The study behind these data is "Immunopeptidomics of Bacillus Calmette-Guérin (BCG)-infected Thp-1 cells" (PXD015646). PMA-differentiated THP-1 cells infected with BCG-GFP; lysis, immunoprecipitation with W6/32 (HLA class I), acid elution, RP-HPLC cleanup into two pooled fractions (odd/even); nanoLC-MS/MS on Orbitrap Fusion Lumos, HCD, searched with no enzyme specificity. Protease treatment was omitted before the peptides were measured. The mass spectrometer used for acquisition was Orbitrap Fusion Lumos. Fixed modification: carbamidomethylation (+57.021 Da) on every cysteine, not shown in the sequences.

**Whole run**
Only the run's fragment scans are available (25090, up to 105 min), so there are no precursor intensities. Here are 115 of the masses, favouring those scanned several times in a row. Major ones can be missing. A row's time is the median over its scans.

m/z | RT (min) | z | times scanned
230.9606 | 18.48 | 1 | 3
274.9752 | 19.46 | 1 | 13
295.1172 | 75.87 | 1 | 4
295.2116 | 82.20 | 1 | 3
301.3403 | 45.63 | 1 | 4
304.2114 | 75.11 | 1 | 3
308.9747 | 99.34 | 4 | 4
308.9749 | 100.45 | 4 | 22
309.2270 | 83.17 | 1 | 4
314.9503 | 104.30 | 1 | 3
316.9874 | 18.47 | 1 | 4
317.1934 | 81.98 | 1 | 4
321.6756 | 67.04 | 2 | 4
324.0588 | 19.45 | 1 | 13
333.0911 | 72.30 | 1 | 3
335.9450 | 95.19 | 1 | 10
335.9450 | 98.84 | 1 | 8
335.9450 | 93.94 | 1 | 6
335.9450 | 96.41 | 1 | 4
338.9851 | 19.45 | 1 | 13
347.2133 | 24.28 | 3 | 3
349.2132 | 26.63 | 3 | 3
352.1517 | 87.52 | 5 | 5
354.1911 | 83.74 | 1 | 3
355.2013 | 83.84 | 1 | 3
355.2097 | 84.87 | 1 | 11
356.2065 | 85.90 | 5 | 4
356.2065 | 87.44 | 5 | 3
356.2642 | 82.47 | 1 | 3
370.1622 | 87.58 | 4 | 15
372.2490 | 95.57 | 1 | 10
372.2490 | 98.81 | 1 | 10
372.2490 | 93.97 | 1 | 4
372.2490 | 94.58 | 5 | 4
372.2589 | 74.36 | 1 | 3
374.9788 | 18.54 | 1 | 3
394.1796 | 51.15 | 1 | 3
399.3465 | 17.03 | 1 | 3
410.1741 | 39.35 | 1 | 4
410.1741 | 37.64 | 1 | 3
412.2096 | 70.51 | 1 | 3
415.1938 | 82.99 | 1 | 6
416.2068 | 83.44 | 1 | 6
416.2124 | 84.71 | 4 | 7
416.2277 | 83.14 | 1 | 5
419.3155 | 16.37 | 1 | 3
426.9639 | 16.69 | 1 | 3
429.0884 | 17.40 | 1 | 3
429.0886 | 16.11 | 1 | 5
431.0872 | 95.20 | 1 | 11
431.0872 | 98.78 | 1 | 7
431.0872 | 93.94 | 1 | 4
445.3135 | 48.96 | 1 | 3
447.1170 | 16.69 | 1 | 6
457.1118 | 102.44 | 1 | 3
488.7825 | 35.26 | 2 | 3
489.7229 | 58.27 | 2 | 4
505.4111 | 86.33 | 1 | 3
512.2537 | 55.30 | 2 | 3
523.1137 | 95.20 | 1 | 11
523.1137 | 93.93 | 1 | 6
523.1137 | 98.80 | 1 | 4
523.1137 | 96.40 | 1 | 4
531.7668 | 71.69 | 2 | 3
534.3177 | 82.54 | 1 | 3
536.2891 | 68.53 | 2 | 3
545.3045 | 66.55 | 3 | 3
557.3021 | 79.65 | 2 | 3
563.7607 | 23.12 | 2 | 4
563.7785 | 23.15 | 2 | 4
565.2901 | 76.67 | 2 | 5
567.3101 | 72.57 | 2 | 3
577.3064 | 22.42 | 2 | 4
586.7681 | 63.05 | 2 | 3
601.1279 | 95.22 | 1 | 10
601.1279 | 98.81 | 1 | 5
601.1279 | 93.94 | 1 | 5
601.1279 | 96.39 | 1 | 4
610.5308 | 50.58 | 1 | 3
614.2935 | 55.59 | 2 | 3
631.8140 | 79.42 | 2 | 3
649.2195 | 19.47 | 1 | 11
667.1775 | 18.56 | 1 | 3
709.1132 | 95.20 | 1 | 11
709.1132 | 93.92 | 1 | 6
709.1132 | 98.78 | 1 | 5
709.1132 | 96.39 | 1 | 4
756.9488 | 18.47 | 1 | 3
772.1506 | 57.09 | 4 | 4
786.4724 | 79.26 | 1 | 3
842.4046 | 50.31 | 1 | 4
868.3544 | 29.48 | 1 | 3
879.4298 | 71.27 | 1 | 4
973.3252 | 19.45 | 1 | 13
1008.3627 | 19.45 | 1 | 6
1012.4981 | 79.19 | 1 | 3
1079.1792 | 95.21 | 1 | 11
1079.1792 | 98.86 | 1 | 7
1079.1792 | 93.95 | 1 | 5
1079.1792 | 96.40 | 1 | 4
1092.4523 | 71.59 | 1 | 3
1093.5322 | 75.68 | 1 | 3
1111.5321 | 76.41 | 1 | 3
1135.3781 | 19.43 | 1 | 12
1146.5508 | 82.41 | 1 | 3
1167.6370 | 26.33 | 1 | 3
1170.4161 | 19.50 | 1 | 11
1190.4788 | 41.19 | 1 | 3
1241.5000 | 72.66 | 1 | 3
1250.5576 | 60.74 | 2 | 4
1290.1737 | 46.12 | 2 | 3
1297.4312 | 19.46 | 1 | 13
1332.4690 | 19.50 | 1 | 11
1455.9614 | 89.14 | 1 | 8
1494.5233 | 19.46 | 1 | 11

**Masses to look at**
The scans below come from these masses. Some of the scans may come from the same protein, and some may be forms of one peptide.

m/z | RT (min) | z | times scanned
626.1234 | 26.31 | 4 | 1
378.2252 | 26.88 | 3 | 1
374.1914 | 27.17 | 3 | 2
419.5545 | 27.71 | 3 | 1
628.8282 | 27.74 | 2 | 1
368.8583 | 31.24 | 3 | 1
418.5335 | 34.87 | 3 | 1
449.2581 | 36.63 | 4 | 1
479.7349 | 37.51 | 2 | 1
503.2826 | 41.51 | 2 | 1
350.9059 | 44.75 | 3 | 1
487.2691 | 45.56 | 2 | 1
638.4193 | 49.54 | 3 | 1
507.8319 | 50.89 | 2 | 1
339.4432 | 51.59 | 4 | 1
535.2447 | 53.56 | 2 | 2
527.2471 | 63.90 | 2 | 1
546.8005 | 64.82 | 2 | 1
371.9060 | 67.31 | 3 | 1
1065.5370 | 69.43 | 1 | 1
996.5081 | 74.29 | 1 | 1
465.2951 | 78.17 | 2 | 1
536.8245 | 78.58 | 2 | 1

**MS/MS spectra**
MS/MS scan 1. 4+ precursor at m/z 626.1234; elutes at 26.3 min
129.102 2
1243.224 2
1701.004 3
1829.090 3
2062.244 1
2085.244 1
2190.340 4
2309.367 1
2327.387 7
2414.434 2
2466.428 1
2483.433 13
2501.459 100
Potential peptides:
- SSHKTFRIKRFLAKKQKQNR (prob. 90%)
Protein: Large ribosomal subunit protein eL39 (RPL39, P62891, Homo sapiens)
Peak assignments:
| m/z | ion |
|---|---|
| 2501.459 | prec |
| 2190.340 | y17 |
| 1829.090 | b15 |
| 1701.004 | b14 |
| 2414.434 | y19 |
| 2062.244 | y16 |
| 2085.244 | b17 |

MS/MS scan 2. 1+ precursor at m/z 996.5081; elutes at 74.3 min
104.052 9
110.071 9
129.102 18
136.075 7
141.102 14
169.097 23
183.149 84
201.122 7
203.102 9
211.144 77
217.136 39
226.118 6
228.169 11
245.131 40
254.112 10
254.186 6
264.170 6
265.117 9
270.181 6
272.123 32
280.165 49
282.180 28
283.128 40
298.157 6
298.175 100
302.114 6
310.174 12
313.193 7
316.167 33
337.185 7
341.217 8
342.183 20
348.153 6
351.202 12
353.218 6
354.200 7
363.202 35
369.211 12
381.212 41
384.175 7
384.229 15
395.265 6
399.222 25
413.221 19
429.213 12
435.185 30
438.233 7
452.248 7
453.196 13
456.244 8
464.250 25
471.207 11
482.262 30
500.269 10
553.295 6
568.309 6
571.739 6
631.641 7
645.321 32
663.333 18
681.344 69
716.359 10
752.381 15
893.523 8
Potential peptides:
- MLAPLSTTY (prob. 99%)
Protein: Monocarboxylate transporter 1 (SLC16A1, P53985, Homo sapiens)
Peak assignments:
| m/z | ion |
|---|---|
| 298.175 | internal PLS |
| 681.344 | y6 |
| 280.165 | internal PLS-H2O |
| 283.128 | y2 |
| 245.131 | b2 |
| 217.136 | a2 |
| 316.167 | b3 |
| 282.180 | internal LAP |
| 399.222 | internal PLST |
| 413.221 | b4 |
| 663.333 | y6-H2O |
| 752.381 | y7 |
| 453.196 | y4-H2O |
| 369.211 | internal APLS |
| 471.207 | y4 |
| 500.269 | internal PLSTT |
| 265.117 | y2-H2O |
| 104.052 | immonium M |
| 384.175 | y3 |
| 136.075 | immonium Y |
| 395.265 | internal LAPL |

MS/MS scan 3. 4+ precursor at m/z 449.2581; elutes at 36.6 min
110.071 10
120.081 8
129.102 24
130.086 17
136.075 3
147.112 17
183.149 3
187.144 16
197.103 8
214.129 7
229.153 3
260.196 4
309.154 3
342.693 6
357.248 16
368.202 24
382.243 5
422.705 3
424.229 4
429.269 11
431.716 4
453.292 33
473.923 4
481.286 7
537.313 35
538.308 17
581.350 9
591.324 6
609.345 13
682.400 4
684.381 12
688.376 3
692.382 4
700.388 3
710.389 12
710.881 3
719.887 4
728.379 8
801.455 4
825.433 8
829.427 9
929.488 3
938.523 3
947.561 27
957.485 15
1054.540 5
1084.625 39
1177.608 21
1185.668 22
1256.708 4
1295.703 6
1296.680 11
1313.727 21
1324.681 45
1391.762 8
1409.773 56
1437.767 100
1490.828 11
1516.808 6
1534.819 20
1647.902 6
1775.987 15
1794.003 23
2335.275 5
Potential peptides:
- GRPGIGATHSSRFIPLK (prob. 99%)
Protein: Small ribosomal subunit protein uS19 (RPS15, P62841, Homo sapiens)
Peak assignments:
| m/z | ion |
|---|---|
| 1437.767 | b14 |
| 1409.773 | y13-NH3 |
| 1324.681 | b13 |
| 1084.625 | y9 |
| 453.292 | a5 |
| 947.561 | y8 |
| 129.102 | y1-H2O |
| 368.202 | b4 |
| 1794.003 | prec |
| 1185.668 | y10 |
| 1177.608 | b12 |
| 1313.727 | y12 |
| 1534.819 | b15 |
| 538.308 | b6 |
| 130.086 | y1-NH3 |
| 147.112 | y1 |
| 357.248 | y3 |
| 609.345 | b7 |
| 710.389 | b8 |
| 1296.680 | a13 |
| 110.071 | immonium H |
| 581.350 | a7 |
| 197.103 | b2-NH3 |
| 120.081 | immonium F |
| 481.286 | b5 |
| 214.129 | b2 |
| 1647.902 | b16 |
| 1516.808 | b15-H2O |
| 692.382 | b8-H2O |
| 682.400 | a8 |
| 424.229 | b9++ |
| 1256.708 | y11 |
| 260.196 | y2 |
| 710.881 | b14-NH3++ |

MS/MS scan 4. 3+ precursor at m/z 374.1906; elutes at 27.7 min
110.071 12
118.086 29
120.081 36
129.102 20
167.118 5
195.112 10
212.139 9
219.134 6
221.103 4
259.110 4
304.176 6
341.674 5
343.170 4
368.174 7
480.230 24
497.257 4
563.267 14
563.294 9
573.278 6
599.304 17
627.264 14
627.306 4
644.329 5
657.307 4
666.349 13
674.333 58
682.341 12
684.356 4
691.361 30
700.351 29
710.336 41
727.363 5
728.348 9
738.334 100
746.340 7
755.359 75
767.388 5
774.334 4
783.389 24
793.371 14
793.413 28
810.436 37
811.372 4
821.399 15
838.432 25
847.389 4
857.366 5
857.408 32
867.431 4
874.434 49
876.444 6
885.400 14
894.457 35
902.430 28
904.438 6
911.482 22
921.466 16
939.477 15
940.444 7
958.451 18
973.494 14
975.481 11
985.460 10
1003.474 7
Potential peptides:
- KM[Oxidation]HARDFTV (prob. 90%)
Protein: Eukaryotic initiation factor 4A-I (EIF4A1, P60842, Homo sapiens) (or a close relative)
Peak assignments:
| m/z | ion |
|---|---|
| 738.334 | b6-NH3 |
| 755.359 | b6 |
| 874.434 | a7 |
| 120.081 | immonium F |
| 691.361 | b6-CH4SO |
| 118.086 | y1 |
| 902.430 | b7 |
| 838.432 | b7-CH4SO |
| 480.230 | internal HARD |
| 939.477 | b8-CH4SO |
| 885.400 | b7-NH3 |
| 110.071 | immonium H |
| 975.481 | a8 |
| 985.460 | b8-H2O |
| 212.139 | b2-CH4SO |
| 1003.474 | b8 |
| 219.134 | y2 |
| 727.363 | a6 |
| 343.170 | internal ARD |
| 259.110 | b2-NH3 |

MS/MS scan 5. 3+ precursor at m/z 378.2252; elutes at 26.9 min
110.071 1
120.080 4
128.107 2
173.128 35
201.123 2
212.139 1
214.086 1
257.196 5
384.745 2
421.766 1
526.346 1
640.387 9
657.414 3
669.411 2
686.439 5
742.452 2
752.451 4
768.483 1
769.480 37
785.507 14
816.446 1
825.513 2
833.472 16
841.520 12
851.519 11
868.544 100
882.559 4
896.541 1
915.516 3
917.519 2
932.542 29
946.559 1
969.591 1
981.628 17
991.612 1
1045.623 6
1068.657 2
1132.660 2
Potential peptides:
- SIM[Oxidation]KNLRRV (prob. 99%)
Protein: L-lactate dehydrogenase A chain (LDHA, P00338, Homo sapiens)
Peak assignments:
| m/z | ion |
|---|---|
| 868.544 | y7-CH4SO |
| 173.128 | a2 |
| 932.542 | y7 |
| 981.628 | y8-CH4SO |
| 785.507 | y6 |
| 640.387 | y5-NH3 |
| 1045.623 | y8 |
| 657.414 | y5 |
| 915.516 | y7-NH3 |
| 201.123 | b2 |
| 1132.660 | prec |
| 384.745 | y6-NH3++ |
| 526.346 | y4-NH3 |
| 768.483 | y6-NH3 |

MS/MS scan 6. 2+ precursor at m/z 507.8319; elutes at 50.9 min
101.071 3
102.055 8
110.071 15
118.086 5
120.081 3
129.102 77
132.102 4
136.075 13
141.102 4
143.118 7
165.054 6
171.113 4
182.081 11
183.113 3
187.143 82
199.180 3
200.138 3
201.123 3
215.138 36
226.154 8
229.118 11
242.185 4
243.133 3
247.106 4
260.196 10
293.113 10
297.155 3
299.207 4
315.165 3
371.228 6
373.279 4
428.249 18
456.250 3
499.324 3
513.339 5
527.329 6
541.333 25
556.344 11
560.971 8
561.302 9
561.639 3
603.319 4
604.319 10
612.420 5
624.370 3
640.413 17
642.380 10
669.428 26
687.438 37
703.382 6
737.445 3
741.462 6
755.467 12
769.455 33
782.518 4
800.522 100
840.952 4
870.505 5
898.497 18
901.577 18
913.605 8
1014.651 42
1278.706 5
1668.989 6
Potential peptides:
- TLLGKEIKI (prob. 99%)
Protein: Serine/threonine-protein kinase ULK1 (ULK1, O75385, Homo sapiens)
Peak assignments:
| m/z | ion |
|---|---|
| 800.522 | y7 |
| 187.143 | a2 |
| 1014.651 | prec |
| 687.438 | y6 |
| 215.138 | b2 |
| 669.428 | y6-H2O |
| 428.249 | internal LGKE |
| 755.467 | b7 |
| 260.196 | y2 |
| 642.380 | b6 |
| 102.055 | immonium E |
| 913.605 | y8 |
| 143.118 | internal LG-CO |
| 371.228 | internal KEI |
| 513.339 | b5 |
| 373.279 | y3 |
| 132.102 | y1 |
| 171.113 | internal LG |
| 242.185 | y2-H2O |
| 299.207 | internal LGK |
| 782.518 | y7-H2O |
| 499.324 | internal KEIK |
| 297.155 | internal GKE-H2O |
| 315.165 | internal GKE |
| 624.370 | b6-H2O |
| 243.133 | internal EI |

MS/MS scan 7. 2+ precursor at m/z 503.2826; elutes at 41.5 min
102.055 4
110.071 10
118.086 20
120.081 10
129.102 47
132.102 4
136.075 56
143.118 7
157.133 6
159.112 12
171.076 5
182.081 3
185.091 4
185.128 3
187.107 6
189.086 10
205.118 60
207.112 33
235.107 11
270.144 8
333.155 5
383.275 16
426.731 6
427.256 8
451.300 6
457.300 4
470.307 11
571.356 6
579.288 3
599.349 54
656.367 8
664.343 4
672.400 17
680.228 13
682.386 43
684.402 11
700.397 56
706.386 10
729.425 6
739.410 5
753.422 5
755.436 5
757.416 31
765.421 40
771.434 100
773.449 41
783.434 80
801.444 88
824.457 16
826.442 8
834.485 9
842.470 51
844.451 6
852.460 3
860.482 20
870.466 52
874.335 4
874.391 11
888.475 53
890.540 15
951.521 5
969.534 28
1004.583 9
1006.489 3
Potential peptides:
- RLISETTSV (prob. 99%)
Protein: 3-ketodihydrosphingosine reductase (KDSR, Q06136, Homo sapiens)
Peak assignments:
| m/z | ion |
|---|---|
| 801.444 | b7 |
| 783.434 | b7-H2O |
| 205.118 | y2 |
| 700.397 | b6 |
| 599.349 | b5 |
| 888.475 | b8 |
| 870.466 | b8-H2O |
| 682.386 | b6-H2O |
| 773.449 | a7 |
| 860.482 | a8 |
| 118.086 | y1 |
| 672.400 | a6 |
| 383.275 | b3 |
| 470.307 | b4 |
| 189.086 | internal TS |
| 187.107 | y2-H2O |
| 571.356 | a5 |
| 171.076 | internal TS-H2O |
| 102.055 | immonium E |

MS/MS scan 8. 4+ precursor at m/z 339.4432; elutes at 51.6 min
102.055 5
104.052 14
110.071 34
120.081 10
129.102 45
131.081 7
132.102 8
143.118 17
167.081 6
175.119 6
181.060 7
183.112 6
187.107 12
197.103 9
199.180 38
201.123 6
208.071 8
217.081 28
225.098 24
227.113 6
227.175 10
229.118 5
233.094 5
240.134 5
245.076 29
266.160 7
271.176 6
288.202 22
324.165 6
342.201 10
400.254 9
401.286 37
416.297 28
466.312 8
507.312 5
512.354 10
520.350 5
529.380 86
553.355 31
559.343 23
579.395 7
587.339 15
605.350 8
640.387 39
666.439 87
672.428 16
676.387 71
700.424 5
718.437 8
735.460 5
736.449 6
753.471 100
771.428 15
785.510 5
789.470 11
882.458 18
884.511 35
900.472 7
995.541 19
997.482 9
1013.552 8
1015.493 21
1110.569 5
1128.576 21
Potential peptides:
- ILDEMSHKLRL (prob. 99%)
Protein: Dihydroxyacetone phosphate acyltransferase (GNPAT, O15228, Homo sapiens)
Peak assignments:
| m/z | ion |
|---|---|
| 753.471 | y6 |
| 666.439 | y5 |
| 529.380 | y4 |
| 199.180 | a2 |
| 401.286 | y3 |
| 884.511 | y7 |
| 110.071 | immonium H |
| 245.076 | internal DE |
| 217.081 | internal DE-CO |
| 225.098 | internal SH |
| 288.202 | y2 |
| 1128.576 | y9 |
| 995.541 | y8-H2O |
| 104.052 | immonium M |
| 227.175 | b2 |
| 512.354 | y4-NH3 |
| 342.201 | b3 |
| 197.103 | internal SH-CO |
| 132.102 | y1 |
| 1013.552 | y8 |
| 266.160 | internal HK |
| 271.176 | y2-NH3 |
| 201.123 | internal LD-CO |
| 736.449 | y6-NH3 |
| 229.118 | internal LD |
| 1110.569 | y9-H2O |
| 735.460 | y6-H2O |
| 102.055 | immonium E |

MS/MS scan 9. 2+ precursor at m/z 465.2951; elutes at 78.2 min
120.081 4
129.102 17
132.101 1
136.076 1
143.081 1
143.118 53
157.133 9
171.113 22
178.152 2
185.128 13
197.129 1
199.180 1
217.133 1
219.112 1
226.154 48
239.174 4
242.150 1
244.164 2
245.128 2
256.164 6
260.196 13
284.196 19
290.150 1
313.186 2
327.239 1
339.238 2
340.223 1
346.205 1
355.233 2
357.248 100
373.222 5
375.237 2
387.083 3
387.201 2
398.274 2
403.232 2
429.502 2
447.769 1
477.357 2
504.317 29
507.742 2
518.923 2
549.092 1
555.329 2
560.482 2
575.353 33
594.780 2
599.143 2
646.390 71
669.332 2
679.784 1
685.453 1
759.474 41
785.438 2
Potential peptides:
- GLLAAFPKL (prob. 99%)
Protein: Coatomer subunit delta (ARCN1, P48444, Homo sapiens)
Peak assignments:
| m/z | ion |
|---|---|
| 357.248 | y3 |
| 646.390 | y6 |
| 143.118 | a2 |
| 226.154 | internal PK |
| 759.474 | y7 |
| 575.353 | y5 |
| 504.317 | y4 |
| 171.113 | b2 |
| 284.196 | b3 |
| 260.196 | y2 |
| 185.128 | internal LA |
| 157.133 | internal LA-CO |
| 256.164 | internal LAA |
| 373.222 | internal FPK |
| 120.081 | immonium F |
| 245.128 | internal FP |
| 339.238 | y3-H2O |
| 355.233 | b4 |
| 555.329 | b6-H2O |
| 387.201 | internal AAFP |
| 403.232 | internal LAAF |
| 219.112 | internal AF |
| 290.150 | internal AAF |
| 132.101 | y1 |
| 217.133 | internal FP-CO |
| 327.239 | a4 |
| 340.223 | y3-NH3 |
| 143.081 | internal AA |

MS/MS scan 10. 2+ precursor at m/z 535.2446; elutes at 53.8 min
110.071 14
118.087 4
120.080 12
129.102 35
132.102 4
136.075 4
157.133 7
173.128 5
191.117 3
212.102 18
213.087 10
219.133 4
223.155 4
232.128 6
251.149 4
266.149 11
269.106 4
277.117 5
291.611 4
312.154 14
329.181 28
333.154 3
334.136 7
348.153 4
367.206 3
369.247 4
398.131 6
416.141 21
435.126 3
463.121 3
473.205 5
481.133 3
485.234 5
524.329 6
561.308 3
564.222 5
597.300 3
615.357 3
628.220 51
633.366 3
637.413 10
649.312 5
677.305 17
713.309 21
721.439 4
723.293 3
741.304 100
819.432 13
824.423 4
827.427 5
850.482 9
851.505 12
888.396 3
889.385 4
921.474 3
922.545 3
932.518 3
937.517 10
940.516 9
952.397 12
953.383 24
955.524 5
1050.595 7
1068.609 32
Potential peptides:
- HMM[Oxidation]PDLPNV (prob. 90%)
- HM[Oxidation]MPDLPNV (prob. 5%)
The fragments leave the site open.
Protein: Elongator complex protein 3 (ELP3, Q9H9T3, Homo sapiens)
Peak assignments, assuming the first:
| m/z | ion |
|---|---|
| 741.304 | b6 |
| 628.220 | b5 |
| 329.181 | y3 |
| 713.309 | a6 |
| 416.141 | b3 |
| 677.305 | b6-CH4SO |
| 110.071 | immonium H |
| 312.154 | y3-NH3 |
| 952.397 | b8 |
| 232.128 | y2 |
| 398.131 | b3-H2O |
| 473.205 | internal M[Oxidation]PDL |
| 564.222 | b5-CH4SO |
| 269.106 | b2 |
| 118.087 | y1 |
| 888.396 | b8-CH4SO |
| 723.293 | b6-H2O |

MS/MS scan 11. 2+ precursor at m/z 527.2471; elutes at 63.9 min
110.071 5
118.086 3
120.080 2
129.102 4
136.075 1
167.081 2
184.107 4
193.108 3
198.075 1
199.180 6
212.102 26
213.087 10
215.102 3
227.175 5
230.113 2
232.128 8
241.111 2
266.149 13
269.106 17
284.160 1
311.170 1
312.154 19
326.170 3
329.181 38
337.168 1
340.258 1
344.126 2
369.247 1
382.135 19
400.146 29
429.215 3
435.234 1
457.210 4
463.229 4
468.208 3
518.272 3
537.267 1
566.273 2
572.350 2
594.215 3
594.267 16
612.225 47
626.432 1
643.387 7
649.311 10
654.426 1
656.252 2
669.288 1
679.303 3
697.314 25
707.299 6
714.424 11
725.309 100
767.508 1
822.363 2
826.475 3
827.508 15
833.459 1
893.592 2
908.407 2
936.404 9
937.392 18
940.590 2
Relative to scan 10, the neutral mass is about 15.99 Da lighter. Shared peaks include that scan's b2, y1, y2 and y3. Shifted by that mass: scan 10's b3 to 400.146, b5 to 612.225, b6 to 725.309, b8 to 936.404.
Potential peptides:
- HMMPDLPNV (prob. 99%)
Protein: Elongator complex protein 3 (ELP3, Q9H9T3, Homo sapiens)
Peak assignments:
| m/z | ion |
|---|---|
| 725.309 | b6 |
| 612.225 | b5 |
| 329.181 | y3 |
| 400.146 | b3 |
| 212.102 | internal PN |
| 697.314 | a6 |
| 382.135 | b3-H2O |
| 312.154 | y3-NH3 |
| 269.106 | b2 |
| 213.087 | internal PD |
| 936.404 | b8 |
| 232.128 | y2 |
| 707.299 | b6-H2O |
| 110.071 | immonium H |
| 457.210 | internal MPDL |
| 184.107 | internal PN-CO |
| 326.170 | internal PDL |
| 594.215 | b5-H2O |
| 215.102 | y2-NH3 |
| 118.086 | y1 |
| 344.126 | internal MPD |
| 241.111 | a2 |
| 822.363 | b7 |
| 908.407 | a8 |
| 311.170 | y3-H2O |
| 537.267 | internal PDLPN |

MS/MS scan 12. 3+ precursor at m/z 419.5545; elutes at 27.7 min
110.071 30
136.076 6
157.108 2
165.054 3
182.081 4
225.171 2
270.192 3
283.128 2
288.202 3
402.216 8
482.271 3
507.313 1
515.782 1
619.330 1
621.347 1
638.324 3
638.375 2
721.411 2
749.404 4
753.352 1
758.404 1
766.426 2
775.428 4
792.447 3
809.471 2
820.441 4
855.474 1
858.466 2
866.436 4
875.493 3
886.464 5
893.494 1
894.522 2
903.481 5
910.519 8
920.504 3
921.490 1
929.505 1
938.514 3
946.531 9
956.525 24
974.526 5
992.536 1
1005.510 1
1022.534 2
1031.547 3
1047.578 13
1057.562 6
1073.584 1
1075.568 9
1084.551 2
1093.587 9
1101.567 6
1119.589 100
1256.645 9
Potential peptides:
- HPRLDRQATY (prob. 99%)
Protein: Latent-transforming growth factor beta-binding protein 4 (LTBP4, Q8N2S1, Homo sapiens)
Peak assignments:
| m/z | ion |
|---|---|
| 1119.589 | y9 |
| 110.071 | immonium H |
| 1047.578 | a9 |
| 1075.568 | b9 |
| 1256.645 | prec |
| 946.531 | a8 |
| 136.076 | immonium Y |
| 1057.562 | b9-H2O |
| 886.464 | b7-NH3 |
| 903.481 | b7 |
| 974.526 | b8 |
| 182.081 | y1 |
| 775.428 | b6 |
| 866.436 | y7 |
| 482.271 | internal PRLD |
| 638.324 | y5 |
| 270.192 | internal RL |
| 875.493 | a7 |
| 1022.534 | y8 |
| 638.375 | internal PRLDR |
| 283.128 | y2 |
| 766.426 | internal PRLDRQ |
| 1005.510 | y8-NH3 |
| 758.404 | b6-NH3 |
| 619.330 | b5 |
| 753.352 | y6 |

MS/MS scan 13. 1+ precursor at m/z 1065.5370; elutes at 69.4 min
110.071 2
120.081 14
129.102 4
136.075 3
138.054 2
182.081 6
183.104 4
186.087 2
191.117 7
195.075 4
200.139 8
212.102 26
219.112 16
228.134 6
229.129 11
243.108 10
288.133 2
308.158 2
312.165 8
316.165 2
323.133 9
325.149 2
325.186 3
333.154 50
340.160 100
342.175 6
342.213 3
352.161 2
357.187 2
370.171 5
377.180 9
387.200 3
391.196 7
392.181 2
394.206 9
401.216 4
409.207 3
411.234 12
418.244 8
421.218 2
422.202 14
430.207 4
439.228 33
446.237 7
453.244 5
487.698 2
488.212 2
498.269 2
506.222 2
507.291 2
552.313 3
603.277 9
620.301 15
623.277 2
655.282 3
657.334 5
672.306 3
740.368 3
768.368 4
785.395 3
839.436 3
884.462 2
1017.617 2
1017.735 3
Potential peptides:
- FANLPNQVY (prob. 99%)
Protein: Septin-7 (SEPTIN7, Q16181, Homo sapiens)
Peak assignments:
| m/z | ion |
|---|---|
| 340.160 | internal PNQ |
| 333.154 | b3 |
| 439.228 | internal NLPN |
| 219.112 | b2 |
| 620.301 | y5 |
| 120.081 | immonium F |
| 603.277 | y5-NH3 |
| 418.244 | a4 |
| 191.117 | a2 |
| 446.237 | b4 |
| 391.196 | y3-H2O |
| 342.175 | internal NQV |
| 182.081 | y1 |
| 657.334 | b6 |
| 453.244 | internal LPNQ |
| 768.368 | b7-NH3 |
| 785.395 | b7 |
| 409.207 | y3 |
| 136.075 | immonium Y |
| 325.186 | internal NLP |
| 884.462 | b8 |
| 506.222 | y4-NH3 |

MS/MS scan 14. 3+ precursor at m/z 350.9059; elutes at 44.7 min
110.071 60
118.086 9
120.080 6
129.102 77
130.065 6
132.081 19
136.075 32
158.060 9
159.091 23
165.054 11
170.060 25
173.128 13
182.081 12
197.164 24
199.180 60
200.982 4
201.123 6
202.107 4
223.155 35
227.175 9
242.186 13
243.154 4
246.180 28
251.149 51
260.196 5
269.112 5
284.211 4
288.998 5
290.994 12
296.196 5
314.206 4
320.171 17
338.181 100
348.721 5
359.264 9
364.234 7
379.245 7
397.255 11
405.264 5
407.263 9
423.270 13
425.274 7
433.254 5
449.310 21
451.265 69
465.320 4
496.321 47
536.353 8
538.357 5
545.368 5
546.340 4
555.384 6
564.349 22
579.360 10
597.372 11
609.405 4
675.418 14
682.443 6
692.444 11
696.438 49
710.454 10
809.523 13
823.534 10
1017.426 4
Potential peptides:
- KLISIHIKV (prob. 99%)
Protein: Stalled ribosome sensor GCN1 (GCN1, Q92616, Homo sapiens)
Peak assignments:
| m/z | ion |
|---|---|
| 338.181 | internal SIH |
| 451.265 | internal ISIH |
| 110.071 | immonium H |
| 696.438 | y6 |
| 496.321 | y4 |
| 246.180 | y2 |
| 320.171 | internal SIH-H2O |
| 675.418 | b6-NH3 |
| 242.186 | b2 |
| 809.523 | y7 |
| 692.444 | b6 |
| 359.264 | y3 |
| 118.086 | y1 |
| 379.245 | internal HIK |
| 364.234 | internal IHI |
| 425.274 | b4-NH3 |
| 555.384 | b5 |
| 348.721 | y6++ |
| 296.196 | internal LIS-H2O |
| 538.357 | b5-NH3 |
| 405.264 | y7++ |
| 609.405 | y5 |
| 314.206 | internal LIS |

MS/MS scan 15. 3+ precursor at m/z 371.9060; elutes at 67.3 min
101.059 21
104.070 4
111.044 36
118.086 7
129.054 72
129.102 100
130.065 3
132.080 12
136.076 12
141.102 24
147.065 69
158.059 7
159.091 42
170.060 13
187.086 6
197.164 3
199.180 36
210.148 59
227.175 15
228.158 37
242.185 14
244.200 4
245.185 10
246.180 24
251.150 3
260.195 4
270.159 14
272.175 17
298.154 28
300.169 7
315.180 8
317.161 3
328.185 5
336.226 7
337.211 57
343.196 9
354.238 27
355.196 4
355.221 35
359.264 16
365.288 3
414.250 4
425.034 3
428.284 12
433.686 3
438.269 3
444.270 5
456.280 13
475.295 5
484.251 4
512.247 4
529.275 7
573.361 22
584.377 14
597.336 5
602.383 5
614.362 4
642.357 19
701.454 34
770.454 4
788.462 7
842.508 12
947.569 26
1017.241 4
Potential peptides:
- LLWKVDLKV (prob. 99%)
Protein: Bridge-like lipid transfer protein family member 2 (BLTP2, Q14667, Homo sapiens)
Peak assignments:
| m/z | ion |
|---|---|
| 159.091 | immonium W |
| 199.180 | a2 |
| 701.454 | y6 |
| 246.180 | y2 |
| 573.361 | y5 |
| 359.264 | y3 |
| 227.175 | b2 |
| 456.280 | y4-H2O |
| 118.086 | y1 |
| 444.270 | y7++ |

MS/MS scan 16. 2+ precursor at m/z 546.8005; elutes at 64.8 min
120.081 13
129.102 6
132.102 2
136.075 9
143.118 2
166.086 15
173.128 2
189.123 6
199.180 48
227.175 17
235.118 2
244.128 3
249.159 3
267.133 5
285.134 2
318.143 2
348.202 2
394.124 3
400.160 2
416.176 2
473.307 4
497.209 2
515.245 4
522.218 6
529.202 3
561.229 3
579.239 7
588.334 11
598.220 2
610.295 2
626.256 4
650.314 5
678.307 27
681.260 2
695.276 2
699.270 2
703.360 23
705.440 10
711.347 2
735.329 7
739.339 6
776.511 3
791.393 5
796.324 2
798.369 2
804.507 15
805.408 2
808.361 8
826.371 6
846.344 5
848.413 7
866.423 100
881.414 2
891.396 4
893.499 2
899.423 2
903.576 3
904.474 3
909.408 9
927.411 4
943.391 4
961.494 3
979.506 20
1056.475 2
Potential peptides:
- LLYDDKGVGL (prob. 99%)
Protein: RNA-binding protein 12B (RBM12B, Q8IXT5, Homo sapiens)
Peak assignments:
| m/z | ion |
|---|---|
| 866.423 | y8 |
| 199.180 | a2 |
| 703.360 | y7 |
| 979.506 | y9 |
| 227.175 | b2 |
| 588.334 | y6 |
| 136.075 | immonium Y |
| 848.413 | y8-H2O |
| 522.218 | internal YDDK |
| 189.123 | y2 |
| 473.307 | y5 |
| 244.128 | internal DK |
| 904.474 | b8 |
| 394.124 | internal YDD |
| 961.494 | b9 |
| 132.102 | y1 |
| 805.408 | b7 |
| 416.176 | internal DDKG |
Likely also present: LPHFDESTF/2 at m/z 546.75, with y1 166.086, y2 267.133, b3 348.202, b5 610.295, b6 739.339, b7 826.371

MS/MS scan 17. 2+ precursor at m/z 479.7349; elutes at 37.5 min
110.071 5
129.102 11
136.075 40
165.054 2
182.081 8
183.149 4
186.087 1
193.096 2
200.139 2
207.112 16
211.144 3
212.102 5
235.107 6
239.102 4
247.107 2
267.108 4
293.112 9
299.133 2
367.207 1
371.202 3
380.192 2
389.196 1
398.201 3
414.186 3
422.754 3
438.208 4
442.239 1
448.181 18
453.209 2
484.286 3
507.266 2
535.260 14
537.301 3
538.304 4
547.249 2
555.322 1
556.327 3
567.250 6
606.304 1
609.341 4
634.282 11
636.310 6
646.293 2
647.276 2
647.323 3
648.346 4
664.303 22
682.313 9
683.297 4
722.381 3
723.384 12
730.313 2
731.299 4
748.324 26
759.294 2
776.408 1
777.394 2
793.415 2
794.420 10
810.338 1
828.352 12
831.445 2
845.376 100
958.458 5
Potential peptides:
- LPNSVHEY (prob. 99%)
Protein: Integrin alpha-1 (ITGA1, P56199, Homo sapiens)
Peak assignments:
| m/z | ion |
|---|---|
| 845.376 | y7 |
| 136.075 | immonium Y |
| 748.324 | y6 |
| 664.303 | internal PNSVHE |
| 448.181 | y3 |
| 535.260 | internal PNSVH |
| 828.352 | y7-NH3 |
| 634.282 | y5 |
| 293.112 | y2-H2O |
| 182.081 | y1 |
| 958.458 | prec |
| 110.071 | immonium H |
| 212.102 | internal PN |
| 183.149 | a2 |
| 438.208 | internal NSVH |
| 731.299 | y6-NH3 |
| 267.108 | internal HE |
| 648.346 | b6 |
| 414.186 | y7-H2O++ |
| 398.201 | internal PNSV |
| 211.144 | b2 |
| 453.209 | internal SVHE |
| 547.249 | y4 |
| 299.133 | internal PNS |
| 730.313 | y6-H2O |
| 777.394 | b7 |
| 380.192 | b7-H2O++ |
| 389.196 | b7++ |

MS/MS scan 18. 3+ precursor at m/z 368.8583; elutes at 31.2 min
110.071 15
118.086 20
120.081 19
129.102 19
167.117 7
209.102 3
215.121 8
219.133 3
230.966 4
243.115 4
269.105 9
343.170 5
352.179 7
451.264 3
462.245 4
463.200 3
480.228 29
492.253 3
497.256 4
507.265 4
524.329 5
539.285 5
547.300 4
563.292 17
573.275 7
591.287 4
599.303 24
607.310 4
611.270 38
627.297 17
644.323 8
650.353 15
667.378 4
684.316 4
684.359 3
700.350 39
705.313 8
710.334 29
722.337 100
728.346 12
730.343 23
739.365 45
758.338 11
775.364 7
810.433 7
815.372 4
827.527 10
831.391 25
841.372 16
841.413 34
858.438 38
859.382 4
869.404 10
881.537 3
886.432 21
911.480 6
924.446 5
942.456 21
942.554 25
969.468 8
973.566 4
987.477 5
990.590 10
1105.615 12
Compared with scan 4, this peptide measures about 16.00 Da lighter. Recurring here: scan 4's y1 and y2. Shifted by that mass: that scan's b6 to 739.365, b7 to 886.432, b8 to 987.477.
Potential peptides:
- KMHARDFTV (prob. 90%)
Protein: Eukaryotic initiation factor 4A-I (EIF4A1, P60842, Homo sapiens) (or a close relative)
Peak assignments:
| m/z | ion |
|---|---|
| 722.337 | b6-NH3 |
| 739.365 | b6 |
| 858.438 | a7 |
| 480.228 | internal HARD |
| 886.432 | b7 |
| 118.086 | y1 |
| 120.081 | immonium F |
| 110.071 | immonium H |
| 869.404 | b7-NH3 |
| 969.468 | b8-H2O |
| 343.170 | internal ARD |
| 987.477 | b8 |
| 243.115 | b2-NH3 |
| 607.310 | b5-NH3 |
| 219.133 | y2 |

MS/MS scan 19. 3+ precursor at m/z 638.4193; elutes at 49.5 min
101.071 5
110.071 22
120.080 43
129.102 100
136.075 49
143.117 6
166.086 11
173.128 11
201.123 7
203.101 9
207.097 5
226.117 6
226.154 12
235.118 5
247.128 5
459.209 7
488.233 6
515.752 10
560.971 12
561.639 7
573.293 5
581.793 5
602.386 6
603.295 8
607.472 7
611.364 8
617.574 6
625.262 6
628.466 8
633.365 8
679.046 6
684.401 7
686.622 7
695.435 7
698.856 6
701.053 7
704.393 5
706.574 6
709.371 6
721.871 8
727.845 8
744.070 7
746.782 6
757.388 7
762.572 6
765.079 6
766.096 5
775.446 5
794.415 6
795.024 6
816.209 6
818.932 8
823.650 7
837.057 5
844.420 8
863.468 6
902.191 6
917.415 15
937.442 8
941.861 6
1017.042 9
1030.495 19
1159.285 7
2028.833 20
Potential peptides: no confident match

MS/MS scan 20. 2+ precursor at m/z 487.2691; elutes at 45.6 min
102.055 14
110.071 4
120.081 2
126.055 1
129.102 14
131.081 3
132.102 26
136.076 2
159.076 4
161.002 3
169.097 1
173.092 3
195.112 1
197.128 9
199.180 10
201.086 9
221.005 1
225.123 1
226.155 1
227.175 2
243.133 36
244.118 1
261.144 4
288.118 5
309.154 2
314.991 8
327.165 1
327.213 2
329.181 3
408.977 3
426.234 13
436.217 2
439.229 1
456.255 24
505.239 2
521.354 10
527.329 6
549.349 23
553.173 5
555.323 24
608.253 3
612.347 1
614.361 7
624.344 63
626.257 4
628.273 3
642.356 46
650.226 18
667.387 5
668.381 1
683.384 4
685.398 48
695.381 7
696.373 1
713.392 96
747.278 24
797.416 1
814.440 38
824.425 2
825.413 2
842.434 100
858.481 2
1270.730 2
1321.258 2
Potential peptides:
- RAVEVSAEL (prob. 99%)
Protein: tRNA (guanosine(18)-2'-O)-methyltransferase TARBP1 (TARBP1, Q13395, Homo sapiens)
Peak assignments:
| m/z | ion |
|---|---|
| 842.434 | b8 |
| 713.392 | b7 |
| 624.344 | b6-H2O |
| 685.398 | a7 |
| 642.356 | b6 |
| 814.440 | a8 |
| 243.133 | y2-H2O |
| 132.102 | y1 |
| 555.323 | b5 |
| 456.255 | b4 |
| 102.055 | immonium E |
| 201.086 | internal AE |
| 695.381 | b7-H2O |
| 614.361 | a6 |
| 527.329 | a5 |
| 288.118 | internal SAE |
| 159.076 | internal SA |
| 261.144 | y2 |
| 173.092 | internal AE-CO |
| 131.081 | internal SA-CO |
| 327.213 | b3 |
| 825.413 | b8-NH3 |
| 824.425 | b8-H2O |
| 439.229 | b4-NH3 |

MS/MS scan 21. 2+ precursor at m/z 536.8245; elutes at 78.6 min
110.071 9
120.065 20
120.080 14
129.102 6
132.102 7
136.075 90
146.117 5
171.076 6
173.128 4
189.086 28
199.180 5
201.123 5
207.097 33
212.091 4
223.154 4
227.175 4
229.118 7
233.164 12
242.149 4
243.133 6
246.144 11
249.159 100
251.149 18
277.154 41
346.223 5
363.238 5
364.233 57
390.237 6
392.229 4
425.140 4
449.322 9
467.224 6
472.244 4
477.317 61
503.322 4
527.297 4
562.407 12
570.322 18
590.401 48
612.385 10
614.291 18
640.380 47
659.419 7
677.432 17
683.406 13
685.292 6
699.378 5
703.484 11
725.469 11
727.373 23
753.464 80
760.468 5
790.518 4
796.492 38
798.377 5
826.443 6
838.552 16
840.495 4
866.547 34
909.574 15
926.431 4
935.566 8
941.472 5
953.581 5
Potential peptides:
- YLILHLIST (prob. 99%)
Protein: Mini-chromosome maintenance complex-binding protein (MCMBP, Q9BTE3, Homo sapiens)
Peak assignments:
| m/z | ion |
|---|---|
| 249.159 | a2 |
| 136.075 | immonium Y |
| 753.464 | b6 |
| 477.317 | internal LILH |
| 364.233 | internal ILH |
| 640.380 | b5 |
| 277.154 | b2 |
| 796.492 | y7 |
| 866.547 | b7 |
| 207.097 | y2 |
| 189.086 | y2-H2O |
| 120.065 | y1 |
| 570.322 | y5 |
| 251.149 | internal LH |
| 838.552 | a7 |
| 909.574 | y8 |
| 683.406 | y6 |
| 725.469 | a6 |
| 612.385 | a5 |
| 110.071 | immonium H |
| 935.566 | b8-H2O |
| 390.237 | b3 |
| 201.123 | internal IS |
| 953.581 | b8 |
| 199.180 | internal LI-CO |
| 223.154 | internal LH-CO |
| 173.128 | internal IS-CO |
| 503.322 | b4 |
| 227.175 | internal LI |

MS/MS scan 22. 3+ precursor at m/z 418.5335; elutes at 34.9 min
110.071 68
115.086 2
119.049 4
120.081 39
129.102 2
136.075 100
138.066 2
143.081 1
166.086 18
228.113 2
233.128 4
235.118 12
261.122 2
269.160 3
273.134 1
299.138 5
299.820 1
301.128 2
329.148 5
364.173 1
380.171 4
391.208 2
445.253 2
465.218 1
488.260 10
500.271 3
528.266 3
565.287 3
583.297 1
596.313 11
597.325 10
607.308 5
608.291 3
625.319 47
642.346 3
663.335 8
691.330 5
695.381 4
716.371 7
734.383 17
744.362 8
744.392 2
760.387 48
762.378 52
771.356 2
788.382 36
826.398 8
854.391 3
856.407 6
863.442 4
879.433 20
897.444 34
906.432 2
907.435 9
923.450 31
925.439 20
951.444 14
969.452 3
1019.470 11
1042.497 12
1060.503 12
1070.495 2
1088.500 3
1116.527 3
Potential peptides:
- HPYARHYYF (prob. 98%)
Protein: Protein Niban 2 (NIBAN2, Q96TA1, Homo sapiens)
Peak assignments:
| m/z | ion |
|---|---|
| 136.075 | immonium Y |
| 110.071 | immonium H |
| 762.378 | b6 |
| 625.319 | b5 |
| 120.081 | immonium F |
| 788.382 | internal PYARHY |
| 897.444 | a7 |
| 925.439 | b7 |
| 166.086 | y1 |
| 734.383 | a6 |
| 1060.503 | a8 |
| 235.118 | b2 |
| 1019.470 | y7 |
| 597.325 | a5 |
| 488.260 | internal PYAR |
| 907.435 | b7-H2O |
| 744.362 | b6-H2O |
| 856.407 | y6 |
| 329.148 | y2 |
| 607.308 | b5-H2O |
| 233.128 | internal PY-CO |
| 380.171 | b3-H2O |
| 528.266 | internal YARH |
| 608.291 | b5-NH3 |
| 1116.527 | y8 |
| 1088.500 | b8 |
| 391.208 | internal YAR |
| 1070.495 | b8-H2O |
| 301.128 | internal HY |
| 261.122 | internal PY |
| 273.134 | internal HY-CO |

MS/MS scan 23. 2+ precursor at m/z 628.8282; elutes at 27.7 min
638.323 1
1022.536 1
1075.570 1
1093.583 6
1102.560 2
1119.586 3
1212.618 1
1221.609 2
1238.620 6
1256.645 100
Same neutral mass as scan 12, at another charge and at about the same time. Recurring here: that scan's b9, y5, y8 and y9.
Potential peptides:
- HPRLDRQATY (prob. 90%)
Protein: Latent-transforming growth factor beta-binding protein 4 (LTBP4, Q8N2S1, Homo sapiens)
Peak assignments:
| m/z | ion |
|---|---|
| 1256.645 | prec |
| 1119.586 | y9 |
| 1102.560 | y9-NH3 |
| 1022.536 | y8 |
| 638.323 | y5 |
| 1075.570 | b9 |

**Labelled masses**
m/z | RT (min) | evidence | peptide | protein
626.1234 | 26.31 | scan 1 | SSHKTFRIKRFLAKKQKQNR | RPL39
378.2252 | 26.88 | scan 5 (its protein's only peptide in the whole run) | SIM[Oxidation]KNLRRV | LDHA (rests on one peptide)
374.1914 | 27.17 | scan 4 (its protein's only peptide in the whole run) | KM[Oxidation]HARDFTV | EIF4A1 (or a close relative) (rests on one peptide)
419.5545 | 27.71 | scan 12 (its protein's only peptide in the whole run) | HPRLDRQATY | LTBP4 (rests on one peptide)
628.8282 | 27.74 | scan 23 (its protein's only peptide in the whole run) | HPRLDRQATY | LTBP4 (rests on one peptide)
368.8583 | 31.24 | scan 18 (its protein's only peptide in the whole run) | KMHARDFTV | EIF4A1 (or a close relative) (rests on one peptide)
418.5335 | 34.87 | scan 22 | HPYARHYYF | NIBAN2
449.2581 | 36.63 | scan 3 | GRPGIGATHSSRFIPLK | RPS15
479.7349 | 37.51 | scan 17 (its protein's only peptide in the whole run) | LPNSVHEY | ITGA1 (rests on one peptide)
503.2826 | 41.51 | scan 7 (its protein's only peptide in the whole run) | RLISETTSV | KDSR (rests on one peptide)
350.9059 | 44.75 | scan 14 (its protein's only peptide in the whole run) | KLISIHIKV | GCN1 (rests on one peptide)
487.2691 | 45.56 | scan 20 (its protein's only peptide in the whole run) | RAVEVSAEL | TARBP1 (rests on one peptide)
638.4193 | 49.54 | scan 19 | unlabelled | -
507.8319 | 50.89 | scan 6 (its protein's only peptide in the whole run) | TLLGKEIKI | ULK1 (rests on one peptide)
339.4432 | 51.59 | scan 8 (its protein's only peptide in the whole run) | ILDEMSHKLRL | GNPAT (rests on one peptide)
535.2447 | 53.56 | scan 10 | HMM[Oxidation]PDLPNV (site uncertain) | ELP3
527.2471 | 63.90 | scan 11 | HMMPDLPNV | ELP3
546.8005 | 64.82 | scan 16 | LLYDDKGVGL | RBM12B
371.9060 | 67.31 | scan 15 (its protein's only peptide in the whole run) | LLWKVDLKV | BLTP2 (rests on one peptide)
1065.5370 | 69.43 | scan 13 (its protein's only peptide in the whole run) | FANLPNQVY | SEPTIN7 (rests on one peptide)
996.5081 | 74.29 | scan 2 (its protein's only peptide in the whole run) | MLAPLSTTY | SLC16A1 (rests on one peptide)
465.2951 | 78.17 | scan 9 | GLLAAFPKL | ARCN1
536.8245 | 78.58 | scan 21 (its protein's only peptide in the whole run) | YLILHLIST | MCMBP (rests on one peptide)